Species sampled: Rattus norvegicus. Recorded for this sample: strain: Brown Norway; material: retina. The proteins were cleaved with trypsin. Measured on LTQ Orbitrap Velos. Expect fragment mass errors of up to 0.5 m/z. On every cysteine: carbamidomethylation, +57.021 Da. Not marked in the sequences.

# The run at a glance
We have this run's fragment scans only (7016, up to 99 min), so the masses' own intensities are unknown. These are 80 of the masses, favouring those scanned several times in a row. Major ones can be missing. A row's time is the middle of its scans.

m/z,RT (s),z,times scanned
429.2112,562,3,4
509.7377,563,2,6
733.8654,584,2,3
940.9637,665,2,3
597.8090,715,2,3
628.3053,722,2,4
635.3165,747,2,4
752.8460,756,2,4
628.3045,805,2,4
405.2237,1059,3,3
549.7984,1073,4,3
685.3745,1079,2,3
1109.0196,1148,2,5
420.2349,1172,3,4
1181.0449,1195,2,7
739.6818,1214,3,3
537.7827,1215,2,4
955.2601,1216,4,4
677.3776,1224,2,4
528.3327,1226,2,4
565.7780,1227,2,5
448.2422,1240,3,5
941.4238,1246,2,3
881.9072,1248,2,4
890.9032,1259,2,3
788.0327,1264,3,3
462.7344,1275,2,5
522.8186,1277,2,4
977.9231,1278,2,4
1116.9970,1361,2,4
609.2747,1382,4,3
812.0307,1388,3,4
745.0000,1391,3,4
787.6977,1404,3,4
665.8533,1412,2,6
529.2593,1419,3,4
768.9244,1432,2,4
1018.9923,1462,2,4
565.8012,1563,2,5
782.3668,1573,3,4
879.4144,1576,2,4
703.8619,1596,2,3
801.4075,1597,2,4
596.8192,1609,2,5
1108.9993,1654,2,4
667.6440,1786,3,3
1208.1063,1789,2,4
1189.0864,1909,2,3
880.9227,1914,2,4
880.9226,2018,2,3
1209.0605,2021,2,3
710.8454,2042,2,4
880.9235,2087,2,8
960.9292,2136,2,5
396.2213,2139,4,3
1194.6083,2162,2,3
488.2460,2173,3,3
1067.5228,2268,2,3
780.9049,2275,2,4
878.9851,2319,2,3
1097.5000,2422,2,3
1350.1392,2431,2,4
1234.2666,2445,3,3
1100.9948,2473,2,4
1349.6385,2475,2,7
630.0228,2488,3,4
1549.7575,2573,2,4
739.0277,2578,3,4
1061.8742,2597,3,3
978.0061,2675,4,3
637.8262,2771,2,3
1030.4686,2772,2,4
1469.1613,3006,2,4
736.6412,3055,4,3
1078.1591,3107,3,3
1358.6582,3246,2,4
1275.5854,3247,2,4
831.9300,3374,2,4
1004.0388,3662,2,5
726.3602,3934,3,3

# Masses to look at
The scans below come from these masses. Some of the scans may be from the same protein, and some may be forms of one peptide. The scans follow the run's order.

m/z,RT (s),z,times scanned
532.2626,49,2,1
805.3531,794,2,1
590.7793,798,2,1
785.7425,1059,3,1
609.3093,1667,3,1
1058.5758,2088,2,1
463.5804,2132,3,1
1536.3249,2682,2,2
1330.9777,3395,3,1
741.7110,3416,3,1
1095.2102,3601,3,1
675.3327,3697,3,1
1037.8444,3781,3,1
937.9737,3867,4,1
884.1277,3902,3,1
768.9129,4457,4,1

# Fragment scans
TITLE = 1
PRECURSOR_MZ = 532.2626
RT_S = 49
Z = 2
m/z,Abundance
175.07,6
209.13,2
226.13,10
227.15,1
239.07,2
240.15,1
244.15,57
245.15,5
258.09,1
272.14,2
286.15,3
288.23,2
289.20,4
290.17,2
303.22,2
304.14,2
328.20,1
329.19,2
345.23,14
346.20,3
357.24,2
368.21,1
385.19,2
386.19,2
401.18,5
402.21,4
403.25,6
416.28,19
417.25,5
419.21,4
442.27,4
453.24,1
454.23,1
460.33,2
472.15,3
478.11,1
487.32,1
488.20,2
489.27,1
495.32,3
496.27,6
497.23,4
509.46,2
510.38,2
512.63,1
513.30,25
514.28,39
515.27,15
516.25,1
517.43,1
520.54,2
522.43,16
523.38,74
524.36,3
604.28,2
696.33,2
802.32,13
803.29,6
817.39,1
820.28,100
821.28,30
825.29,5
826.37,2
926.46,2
What each peak is:
244.15  y2 +PK
696.33  y6
825.29  y7 +E
926.46  y8 +T
239.07  b2 +HT
820.28  b7
226.13  y2-18
442.27  y4-18
802.32  b7-18
523.38  p-18^2
803.29  b7-18 13C
821.28  b7 13C
826.37  y7 13C
Sequence: HTEHVTDPK
Estimated confidence: 99%

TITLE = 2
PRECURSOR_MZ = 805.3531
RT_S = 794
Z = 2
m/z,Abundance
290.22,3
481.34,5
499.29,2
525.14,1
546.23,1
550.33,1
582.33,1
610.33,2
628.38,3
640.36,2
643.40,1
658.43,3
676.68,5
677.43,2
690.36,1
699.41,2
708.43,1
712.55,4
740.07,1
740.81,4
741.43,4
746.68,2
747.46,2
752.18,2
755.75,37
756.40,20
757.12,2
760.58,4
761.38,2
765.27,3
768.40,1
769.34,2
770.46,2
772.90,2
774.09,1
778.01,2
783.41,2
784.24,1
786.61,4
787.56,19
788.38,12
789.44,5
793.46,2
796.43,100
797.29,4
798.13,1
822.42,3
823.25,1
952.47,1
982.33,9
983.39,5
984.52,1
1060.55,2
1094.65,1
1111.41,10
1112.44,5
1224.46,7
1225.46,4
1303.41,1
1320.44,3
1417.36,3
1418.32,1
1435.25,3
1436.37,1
What each peak is:
290.22  y2 +DR
765.27  y7
822.42  y8 +G
982.33  y9 +C
1111.41  y10 +E
1224.46  y11 +L
740.81  y14^2 +GAK
628.38  b6
788.38  b7 +C
1320.44  b13
481.34  b5-18
796.43  p-18^2
789.44  b7 13C
823.25  y8 13C
983.39  y9 13C
1112.44  y10 13C
1225.46  y11 13C
Sequence: EGAKLECGGSAMEDR
Estimated confidence: 99%

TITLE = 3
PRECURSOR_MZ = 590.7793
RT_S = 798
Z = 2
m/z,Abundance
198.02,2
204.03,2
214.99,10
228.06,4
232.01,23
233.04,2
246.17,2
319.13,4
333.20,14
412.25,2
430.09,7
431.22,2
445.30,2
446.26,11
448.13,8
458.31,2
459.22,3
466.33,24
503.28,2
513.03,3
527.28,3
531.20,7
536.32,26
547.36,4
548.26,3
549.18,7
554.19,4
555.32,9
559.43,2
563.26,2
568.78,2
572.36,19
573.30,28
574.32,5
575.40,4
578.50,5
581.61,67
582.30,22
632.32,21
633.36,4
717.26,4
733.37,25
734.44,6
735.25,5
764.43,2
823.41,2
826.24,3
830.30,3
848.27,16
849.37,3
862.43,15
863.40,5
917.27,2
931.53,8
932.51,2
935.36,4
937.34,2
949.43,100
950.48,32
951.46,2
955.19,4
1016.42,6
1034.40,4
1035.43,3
What each peak is:
246.17  y2 +VK
333.20  y3 +S
446.26  y4 +I
632.32  y6 +GE
733.37  y7 +T
862.43  y8 +E
949.43  y9 +S
555.32  y10^2 +C
232.01  b2 +AC
319.13  b3 +S
448.13  b4 +E
549.18  b5 +T
735.25  b7 +GE
848.27  b8 +I
935.36  b9 +S
1034.40  b10 +V
228.06  y2-18
931.53  y9-18
466.33  y9-18^2
214.99  b2-17
430.09  b4-18
531.20  b5-18
717.26  b7-18
830.30  b8-18
917.27  b9-18
1016.42  b10-18
204.03  a2
581.61  p-18^2
431.22  b4-18 13C
633.36  y6 13C
734.44  y7 13C
849.37  b8 13C
863.40  y8 13C
950.48  y9 13C
Sequence: ACSETGEISVK
Estimated confidence: 99%

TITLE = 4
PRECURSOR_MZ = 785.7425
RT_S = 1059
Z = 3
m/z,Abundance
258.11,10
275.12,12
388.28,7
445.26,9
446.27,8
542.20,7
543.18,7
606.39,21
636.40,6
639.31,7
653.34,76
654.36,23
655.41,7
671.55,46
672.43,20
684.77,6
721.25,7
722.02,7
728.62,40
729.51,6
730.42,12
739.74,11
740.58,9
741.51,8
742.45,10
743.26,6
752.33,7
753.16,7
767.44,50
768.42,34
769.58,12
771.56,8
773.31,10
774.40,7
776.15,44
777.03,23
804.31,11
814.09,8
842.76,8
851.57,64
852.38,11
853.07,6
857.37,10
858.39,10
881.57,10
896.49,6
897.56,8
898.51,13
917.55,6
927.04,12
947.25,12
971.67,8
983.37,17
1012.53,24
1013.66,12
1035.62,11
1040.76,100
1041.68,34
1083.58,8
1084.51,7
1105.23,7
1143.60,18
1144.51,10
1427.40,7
What each peak is:
275.12  y2 +QK
1143.60  y10
671.55  y12^2 +AK
851.57  y15^2 +PFD
1035.62  y19^2
653.34  b6
897.56  b8 +PF
1012.53  b9 +D
1083.58  b10 +A
542.20  b10^2
814.09  b15^2
983.37  b18^2 +PQI
1040.76  b19^2 +D
258.11  y2-17
767.44  y7-18
896.49  y8-17
917.55  b17-18^2
606.39  b11^2 or y16^3
654.36  b6 13C
1013.66  b9 13C
1144.51  y10 13C
Sequence: KRPVGDPFDAKTEQGPQIDQK selected as M+1
Estimated confidence: 99%

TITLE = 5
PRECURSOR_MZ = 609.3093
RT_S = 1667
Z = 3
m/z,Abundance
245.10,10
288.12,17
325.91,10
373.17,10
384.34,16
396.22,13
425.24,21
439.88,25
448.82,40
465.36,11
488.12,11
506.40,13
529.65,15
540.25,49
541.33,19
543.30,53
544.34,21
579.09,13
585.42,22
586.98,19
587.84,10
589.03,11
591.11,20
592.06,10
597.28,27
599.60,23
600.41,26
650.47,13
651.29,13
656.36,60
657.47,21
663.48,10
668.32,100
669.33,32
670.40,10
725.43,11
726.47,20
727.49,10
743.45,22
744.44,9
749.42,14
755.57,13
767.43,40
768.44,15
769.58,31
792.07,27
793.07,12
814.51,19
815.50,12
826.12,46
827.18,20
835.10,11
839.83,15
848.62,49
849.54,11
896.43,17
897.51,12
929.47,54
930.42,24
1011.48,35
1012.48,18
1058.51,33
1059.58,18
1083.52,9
What each peak is:
288.12  y2 +LR
425.24  y3 +H
540.25  y4 +D
668.32  y5 +Q
767.43  y6 +V
384.34  y6^2
896.43  y7 +E
448.82  y7^2
1011.48  y8 +D
506.40  y8^2
585.42  y10^2 +SA
835.10  y15^2
396.22  b4
543.30  b5 +F
656.36  b6 +L
743.45  b7 +S
814.51  b8 +A
929.47  b9 +D
465.36  b9^2
1058.51  b10 +E
769.58  b14^2
826.12  b15^2 +L
651.29  y5-17
749.42  y6-18
725.43  b7-18
541.33  y4 13C
544.34  b5 13C
657.47  b6 13C
669.33  y5 13C
744.44  b7 13C
768.44  y6 13C
815.50  b8 13C
930.42  b9 13C
1012.48  y8 13C
1059.58  b10 13C
Sequence: RAPAFLSADEVQDHLR selected as M+1
Estimated confidence: 80%
Other possibilities: RAPAFLSADEVQ(+0.98)DHLR - 5%

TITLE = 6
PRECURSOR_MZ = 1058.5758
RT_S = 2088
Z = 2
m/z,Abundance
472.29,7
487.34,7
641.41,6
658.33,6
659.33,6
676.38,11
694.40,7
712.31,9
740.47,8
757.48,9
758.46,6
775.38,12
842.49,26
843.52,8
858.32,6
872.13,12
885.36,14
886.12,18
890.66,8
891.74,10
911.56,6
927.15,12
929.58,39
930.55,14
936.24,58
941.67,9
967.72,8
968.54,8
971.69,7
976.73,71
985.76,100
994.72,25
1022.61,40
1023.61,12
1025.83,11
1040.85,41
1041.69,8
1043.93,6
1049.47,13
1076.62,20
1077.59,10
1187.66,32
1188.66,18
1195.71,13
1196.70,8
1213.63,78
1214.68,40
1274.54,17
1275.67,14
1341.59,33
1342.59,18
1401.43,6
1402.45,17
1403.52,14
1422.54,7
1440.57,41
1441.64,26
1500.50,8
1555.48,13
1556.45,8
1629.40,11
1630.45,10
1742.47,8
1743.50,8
What each peak is:
487.34  y4
842.49  y7 +PEE
929.58  y8 +S
1076.62  y9 +F
1213.63  y10 +H
1341.59  y11 +K
1440.57  y12 +V
941.67  y16^2
676.38  b6
775.38  b7 +V
1187.66  b10 +KHF
1274.54  b11 +S
1500.50  b13 +PE
872.13  b15^2 +EL
936.24  b16^2 +K
911.56  y8-18
1195.71  y10-18
658.33  b6-18
757.48  b7-18
885.36  b8-18
1022.61  b9-18
1049.47  p-18^2
843.52  y7 13C
930.55  y8 13C
1077.59  y9 13C
1188.66  b10 13C
1196.70  y10-18 13C
1214.68  y10 13C
1275.67  b11 13C
1342.59  y11 13C
1441.64  y12 13C
Sequence: FSVNLDVKHFSPEELKVK
Estimated confidence: 99%

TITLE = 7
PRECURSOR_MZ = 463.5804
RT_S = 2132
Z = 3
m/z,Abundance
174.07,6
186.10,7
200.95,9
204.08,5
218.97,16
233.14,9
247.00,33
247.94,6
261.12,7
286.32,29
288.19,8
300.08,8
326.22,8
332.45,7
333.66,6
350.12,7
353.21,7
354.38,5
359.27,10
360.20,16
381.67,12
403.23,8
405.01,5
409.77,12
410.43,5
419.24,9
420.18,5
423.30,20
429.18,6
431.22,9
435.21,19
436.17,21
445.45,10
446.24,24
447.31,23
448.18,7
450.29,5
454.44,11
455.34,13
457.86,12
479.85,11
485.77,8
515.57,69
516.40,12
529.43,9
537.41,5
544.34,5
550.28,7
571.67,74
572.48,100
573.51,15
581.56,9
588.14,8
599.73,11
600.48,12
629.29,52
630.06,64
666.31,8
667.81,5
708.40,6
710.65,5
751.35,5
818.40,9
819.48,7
What each peak is:
288.19  y2 +IR
286.32  y4^2 +PW
708.40  y5 +H
423.30  y6^2 +H
479.85  y7^2 +I
515.57  y8^2 +A
629.29  y10^2 +DI
247.00  b2 +MD
360.20  b3 +I
431.22  b4 +A
544.34  b5 +I
818.40  b7 +HH
409.77  b7^2
218.97  a2
571.67  y9^2 or y4
457.86  p-18^3
Sequence: MDIAIHHPWIR
Estimated confidence: 99%

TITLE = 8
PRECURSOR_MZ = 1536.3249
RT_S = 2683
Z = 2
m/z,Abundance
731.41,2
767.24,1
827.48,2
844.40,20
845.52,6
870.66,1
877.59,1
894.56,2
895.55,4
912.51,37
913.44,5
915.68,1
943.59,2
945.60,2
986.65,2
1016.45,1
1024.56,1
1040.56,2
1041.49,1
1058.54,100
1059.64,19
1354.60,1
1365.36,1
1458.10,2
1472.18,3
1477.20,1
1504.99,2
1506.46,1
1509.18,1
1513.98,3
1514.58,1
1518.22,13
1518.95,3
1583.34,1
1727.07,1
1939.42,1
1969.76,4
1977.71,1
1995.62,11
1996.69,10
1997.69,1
What each peak is:
912.51  y9
1472.18  y28^2
844.40  b7
1058.54  b9 +VD
895.55  y9-17
1040.56  b9-18
845.52  b7 13C
913.44  y9 13C
1059.64  b9 13C
Sequence: KYRIPADVDPLTITSSLSSDGVLTVNGPR
Estimated confidence: 60%

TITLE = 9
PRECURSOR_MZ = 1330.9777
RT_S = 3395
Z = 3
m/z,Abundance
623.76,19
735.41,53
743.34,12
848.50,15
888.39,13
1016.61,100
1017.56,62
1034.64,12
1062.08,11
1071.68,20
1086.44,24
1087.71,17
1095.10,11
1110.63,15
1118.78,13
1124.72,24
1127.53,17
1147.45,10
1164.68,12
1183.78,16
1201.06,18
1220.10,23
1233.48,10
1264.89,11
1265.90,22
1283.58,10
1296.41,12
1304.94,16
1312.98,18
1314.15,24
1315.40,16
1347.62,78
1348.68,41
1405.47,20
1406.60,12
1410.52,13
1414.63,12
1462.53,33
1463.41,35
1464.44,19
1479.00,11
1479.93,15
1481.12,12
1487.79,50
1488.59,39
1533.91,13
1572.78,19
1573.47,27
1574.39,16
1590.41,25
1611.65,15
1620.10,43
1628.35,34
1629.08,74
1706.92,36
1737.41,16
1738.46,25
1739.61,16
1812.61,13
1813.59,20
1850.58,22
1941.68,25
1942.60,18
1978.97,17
What each peak is:
735.41  y7
848.50  y8 +L
1016.61  y10 +PA
1347.62  y13 +PSF
1462.53  y14 +D
1590.41  y15 +Q
1978.97  y19
1296.41  b10
1410.52  b11 +N
1812.61  b14 +ECL
1941.68  b15 +E
1127.53  b19^2
1264.89  b21^2 +FQ
1414.63  b24^2 +DPS
1487.79  b25^2 +F
1629.08  b28^2 +PAL
1405.47  b24-18^2
1479.00  b25-18^2
1201.06  b20^2 or y32^3
1620.10  b28-18^2 or b28-17^2
1017.56  y10 13C
1348.68  y13 13C
1463.41  y14 13C
1942.60  b15 13C
Sequence: YLNQDYETLRNECLEAGALFQDPSFPALPSSLGFK
Estimated confidence: 90%

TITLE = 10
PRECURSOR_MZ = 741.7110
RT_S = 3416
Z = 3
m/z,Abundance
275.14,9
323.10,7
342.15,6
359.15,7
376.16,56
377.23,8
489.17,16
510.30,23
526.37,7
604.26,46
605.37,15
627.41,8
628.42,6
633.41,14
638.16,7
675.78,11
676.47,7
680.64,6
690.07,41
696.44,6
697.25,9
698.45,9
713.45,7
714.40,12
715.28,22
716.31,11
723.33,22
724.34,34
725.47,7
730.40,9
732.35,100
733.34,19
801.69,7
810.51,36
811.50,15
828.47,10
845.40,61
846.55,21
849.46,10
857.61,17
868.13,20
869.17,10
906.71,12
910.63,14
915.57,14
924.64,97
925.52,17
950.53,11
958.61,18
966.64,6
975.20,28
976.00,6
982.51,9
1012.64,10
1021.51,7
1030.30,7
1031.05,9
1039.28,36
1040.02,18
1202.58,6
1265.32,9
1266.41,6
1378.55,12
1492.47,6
What each peak is:
275.14  y2 +QK
376.16  y3 +T
489.17  y4 +I
604.26  y5 +D
732.35  y6 +Q
845.40  y7 +I
958.61  y8 +L
1202.58  y10 +DE
857.61  y15^2
1012.64  y17^2 +FY
510.30  b4
950.53  b8
1021.51  b9 +A
633.41  b11^2 +DE
1378.55  b12 +L
690.07  b12^2
810.51  b14^2 +IQ
868.13  b15^2 +D
924.64  b16^2 +I
975.20  b17^2 +T
1039.28  b18^2 +Q
359.15  y3-17
714.40  y6-18
715.28  y6-17
828.47  y7-17
915.57  b16-18^2
377.23  y3 13C
605.37  y5 13C
716.31  y6-17 13C
733.34  y6 13C
846.55  y7 13C
Sequence: AKFYPEDVADELIQDITQK
Estimated confidence: 99%

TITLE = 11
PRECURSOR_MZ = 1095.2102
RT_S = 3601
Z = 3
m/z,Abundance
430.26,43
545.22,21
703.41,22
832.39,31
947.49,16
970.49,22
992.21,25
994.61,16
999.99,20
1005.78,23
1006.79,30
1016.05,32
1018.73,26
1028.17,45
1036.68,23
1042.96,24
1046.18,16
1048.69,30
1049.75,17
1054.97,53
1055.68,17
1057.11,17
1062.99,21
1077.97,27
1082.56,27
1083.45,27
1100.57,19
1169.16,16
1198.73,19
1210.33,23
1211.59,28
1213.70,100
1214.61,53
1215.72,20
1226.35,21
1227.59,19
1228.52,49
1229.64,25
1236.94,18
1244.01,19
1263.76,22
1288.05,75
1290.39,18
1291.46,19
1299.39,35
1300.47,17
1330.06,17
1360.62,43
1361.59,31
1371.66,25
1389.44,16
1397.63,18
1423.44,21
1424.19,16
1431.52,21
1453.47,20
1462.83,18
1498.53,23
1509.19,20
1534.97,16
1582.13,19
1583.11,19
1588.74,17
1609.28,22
What each peak is: none
Sequence: unidentified

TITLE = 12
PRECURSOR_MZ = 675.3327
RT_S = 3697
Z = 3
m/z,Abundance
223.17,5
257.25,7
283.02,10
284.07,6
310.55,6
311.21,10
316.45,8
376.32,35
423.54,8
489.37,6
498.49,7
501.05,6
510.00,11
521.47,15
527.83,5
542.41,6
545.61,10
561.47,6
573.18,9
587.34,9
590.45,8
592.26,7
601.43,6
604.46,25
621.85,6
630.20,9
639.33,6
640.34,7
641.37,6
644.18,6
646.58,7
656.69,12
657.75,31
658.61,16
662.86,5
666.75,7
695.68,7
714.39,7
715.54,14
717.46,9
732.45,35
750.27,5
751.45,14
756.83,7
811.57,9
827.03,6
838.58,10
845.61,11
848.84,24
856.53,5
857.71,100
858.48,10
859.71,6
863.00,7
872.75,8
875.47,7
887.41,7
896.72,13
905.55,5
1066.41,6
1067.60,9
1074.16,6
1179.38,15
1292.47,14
Against scan 10, this peptide measures about 199.13 Da lighter. Recurring here: scan 10's y3, y4, y5, y6, y7 and y15^2. Shifted by that mass, divided by the ion's charge: scan 10's b4 to 311.21 (b2 here), b8 to 751.45 (b6 here), b12 to 1179.38 (b10 here), b12^2 to 590.45 (b10^2 here), b17^2 to 875.47 (b15^2 here).
What each peak is:
376.32  y3 +TQK
489.37  y4 +I
604.46  y5 +D
732.45  y6 +Q
845.61  y7 +I
423.54  y7^2
857.71  y15^2
311.21  b2 +FY
751.45  b6
1066.41  b9 +ADE
1179.38  b10 +L
590.45  b10^2
1292.47  b11 +I
875.47  b15^2
257.25  y2-18
587.34  y5-17
714.39  y6-18
715.54  y6-17
Sequence: FYPEDVADELIQDITQK
Estimated confidence: 99%

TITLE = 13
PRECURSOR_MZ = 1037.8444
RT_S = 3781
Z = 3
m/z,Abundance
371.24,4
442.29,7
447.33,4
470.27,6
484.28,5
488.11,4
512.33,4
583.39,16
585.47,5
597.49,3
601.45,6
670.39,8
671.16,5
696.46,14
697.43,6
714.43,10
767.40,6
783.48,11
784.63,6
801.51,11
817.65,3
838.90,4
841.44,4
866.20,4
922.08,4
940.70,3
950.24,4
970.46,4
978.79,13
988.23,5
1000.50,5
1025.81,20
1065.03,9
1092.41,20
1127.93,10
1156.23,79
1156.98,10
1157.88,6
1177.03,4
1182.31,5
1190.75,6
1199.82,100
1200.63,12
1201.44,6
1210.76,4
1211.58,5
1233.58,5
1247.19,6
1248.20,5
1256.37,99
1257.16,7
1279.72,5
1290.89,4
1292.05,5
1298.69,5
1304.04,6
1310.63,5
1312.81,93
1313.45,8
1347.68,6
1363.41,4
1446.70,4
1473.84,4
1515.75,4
What each peak is:
670.39  y5
767.40  y6 +P
1092.41  y20^2
1127.93  y21^2 +A
1156.23  y22^2 +G
1199.82  y23^2 +S
1256.37  y24^2 +L
1312.81  y25^2 +L
601.45  b6
714.43  b7 +L
801.51  b8 +S
1025.81  y19-18^2
371.24  b4-18
470.27  b5-18
583.39  b6-18
696.46  b7-18
783.48  b8-18
697.43  b7-18 13C
784.63  b8-18 13C
Sequence: ESGDVLLSGADIFAELGEVVSGAKPAYCEK
Estimated confidence: 90%

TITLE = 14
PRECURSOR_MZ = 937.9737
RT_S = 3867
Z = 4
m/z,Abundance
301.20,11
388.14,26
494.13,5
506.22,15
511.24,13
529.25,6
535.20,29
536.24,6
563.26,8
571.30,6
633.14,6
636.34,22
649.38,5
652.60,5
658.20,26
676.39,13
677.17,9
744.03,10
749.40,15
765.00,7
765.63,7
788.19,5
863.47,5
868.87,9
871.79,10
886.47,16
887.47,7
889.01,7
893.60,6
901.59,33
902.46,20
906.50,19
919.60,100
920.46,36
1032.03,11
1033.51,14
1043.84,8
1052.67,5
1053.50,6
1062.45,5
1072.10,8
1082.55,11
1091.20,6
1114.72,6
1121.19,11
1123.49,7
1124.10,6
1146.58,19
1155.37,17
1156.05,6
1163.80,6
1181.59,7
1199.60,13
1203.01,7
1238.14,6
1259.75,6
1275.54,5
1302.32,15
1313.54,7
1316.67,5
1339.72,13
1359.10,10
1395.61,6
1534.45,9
What each peak is:
886.47  y7
1033.51  y8 +F
1146.58  y9 +I
1275.54  y10 +E
1062.45  y17^2
1091.20  y18^2 +G
1155.37  y20^2 +GA
1121.19  y30^3
1163.80  y31^3 +K
749.40  b14^2
1156.05  b22^2
1302.32  b24^2 +YE
1359.10  b25^2 +I
906.50  b25^3
1032.03  b28^3 +FTE
511.24  y4-17
1053.50  y17-18^2
887.47  y7 13C
Sequence: FLKPPGSDVLCILGAGVQAYSHYEIFTEQFSFK
Estimated confidence: 99%

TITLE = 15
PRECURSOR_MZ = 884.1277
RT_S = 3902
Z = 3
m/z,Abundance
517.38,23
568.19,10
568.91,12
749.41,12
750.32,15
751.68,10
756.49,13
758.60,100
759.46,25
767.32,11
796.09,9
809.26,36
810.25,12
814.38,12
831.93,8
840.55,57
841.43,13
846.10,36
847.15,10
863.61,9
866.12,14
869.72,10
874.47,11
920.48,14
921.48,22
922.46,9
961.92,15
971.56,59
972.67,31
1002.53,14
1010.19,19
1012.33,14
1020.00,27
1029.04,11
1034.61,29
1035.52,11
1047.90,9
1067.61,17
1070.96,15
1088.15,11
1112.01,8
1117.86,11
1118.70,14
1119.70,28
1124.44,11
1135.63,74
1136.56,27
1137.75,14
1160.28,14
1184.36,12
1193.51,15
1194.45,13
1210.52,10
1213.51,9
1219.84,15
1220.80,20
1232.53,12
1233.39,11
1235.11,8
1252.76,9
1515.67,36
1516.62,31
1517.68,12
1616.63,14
What each peak is:
517.38  y4
874.47  y7 +LLM
971.56  y8 +P
1118.70  y9 +F
758.60  y12^2 +PWN
809.26  y13^2 +T
921.48  b9
1034.61  b10 +I
1135.63  b11 +T
568.19  b11^2
840.55  b15^2
1067.61  b19^2
1124.44  b20^2 +L
1252.76  b22^2 +AW
922.46  b9 13C
972.67  y8 13C
1035.52  b10 13C
1136.56  b11 13C
Sequence: HEPIGVCGAITPWNFPLLMLAWK
Estimated confidence: 90%

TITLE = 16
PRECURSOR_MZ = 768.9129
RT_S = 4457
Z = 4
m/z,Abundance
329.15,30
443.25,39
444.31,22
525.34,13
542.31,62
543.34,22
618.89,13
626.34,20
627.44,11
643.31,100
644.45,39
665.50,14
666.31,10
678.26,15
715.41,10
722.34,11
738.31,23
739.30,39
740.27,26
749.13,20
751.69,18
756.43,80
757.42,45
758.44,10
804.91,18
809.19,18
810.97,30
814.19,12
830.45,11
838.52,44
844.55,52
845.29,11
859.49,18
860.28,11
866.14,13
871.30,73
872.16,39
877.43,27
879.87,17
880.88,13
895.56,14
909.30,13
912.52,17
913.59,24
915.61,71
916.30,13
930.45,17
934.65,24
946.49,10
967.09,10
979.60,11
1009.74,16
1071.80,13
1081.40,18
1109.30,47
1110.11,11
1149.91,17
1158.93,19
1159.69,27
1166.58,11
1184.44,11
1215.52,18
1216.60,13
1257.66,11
What each peak is:
329.15  y3 +GPR
443.25  y4 +N
542.31  y5 +V
643.31  y6 +T
756.43  y7 +L
912.52  y9 +GV
844.55  b7
979.60  b18^2
1109.30  b21^2 +SDG
1158.93  b22^2 +V
626.34  y6-17
644.45  y6 13C
757.42  y7 13C
Sequence: KYRIPADVDPLTITSSLSSDGVLTVNGPR selected as M+1
Estimated confidence: 20%
Other possibilities: KYR(+0.98)IPADVDPLTITSSLSSDGVLTVNGPR - 10%; KYRIPADVDPLTITSSLSSDGVLTVN(+0.98)GPR - 5%

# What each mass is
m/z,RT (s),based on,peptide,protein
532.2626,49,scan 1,HTEHVTDPK,Mgarp
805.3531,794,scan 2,EGAKLECGGSAMEDR,Aldh1a3
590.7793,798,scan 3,ACSETGEISVK,Mgarp
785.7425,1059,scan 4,KRPVGDPFDAKTEQGPQIDQK selected as M+1,Aldh1a3
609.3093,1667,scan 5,RAPAFLSADEVQDHLR selected as M+1 (uncertain),Crym
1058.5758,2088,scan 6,FSVNLDVKHFSPEELKVK,Cryab
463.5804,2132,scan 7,MDIAIHHPWIR,Cryab
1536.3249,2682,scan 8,KYRIPADVDPLTITSSLSSDGVLTVNGPR (uncertain),"Cryab, if the peptide is right"
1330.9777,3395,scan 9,YLNQDYETLRNECLEAGALFQDPSFPALPSSLGFK,Capn2
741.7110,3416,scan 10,AKFYPEDVADELIQDITQK,Ezr
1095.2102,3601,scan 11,unlabelled,-
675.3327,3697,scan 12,FYPEDVADELIQDITQK,Ezr
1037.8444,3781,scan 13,ESGDVLLSGADIFAELGEVVSGAKPAYCEK,Crym
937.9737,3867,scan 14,FLKPPGSDVLCILGAGVQAYSHYEIFTEQFSFK,Crym
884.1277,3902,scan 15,HEPIGVCGAITPWNFPLLMLAWK,Aldh1a3
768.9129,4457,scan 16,KYRIPADVDPLTITSSLSSDGVLTVNGPR selected as M+1 (only a guess),"Cryab, if the peptide is right"

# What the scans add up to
- Scans 1 and 3: 2 peptides of Mitochondria-localized glutamic acid-rich protein (Mgarp, D4A4W7). These scans cover residues 87-95 and 118-128 of its 291 residues.
- Scans 2, 4 and 15: 3 peptides of Retinaldehyde dehydrogenase 3 (Aldh1a3, Q8K4D8). These scans cover residues 168-190, 340-360 and 375-389 of its 512 residues.
- Scans 5, 13 and 14: 3 peptides of Ketimine reductase mu-crystallin (Crym, Q9QYU4). These scans cover residues 3-18, 129-161 and 256-285 of its 313 residues.
- Scans 6 and 7: 2 peptides of Alpha-crystallin B chain (Cryab, P23928). These scans cover residues 1-11 and 75-92 of its 175 residues. Scans 8 and 16 may belong here too.
- Scans 10 and 12: 2 peptides of Ezrin (Ezr, P31977). These scans cover residues 82-100 of its 586 residues.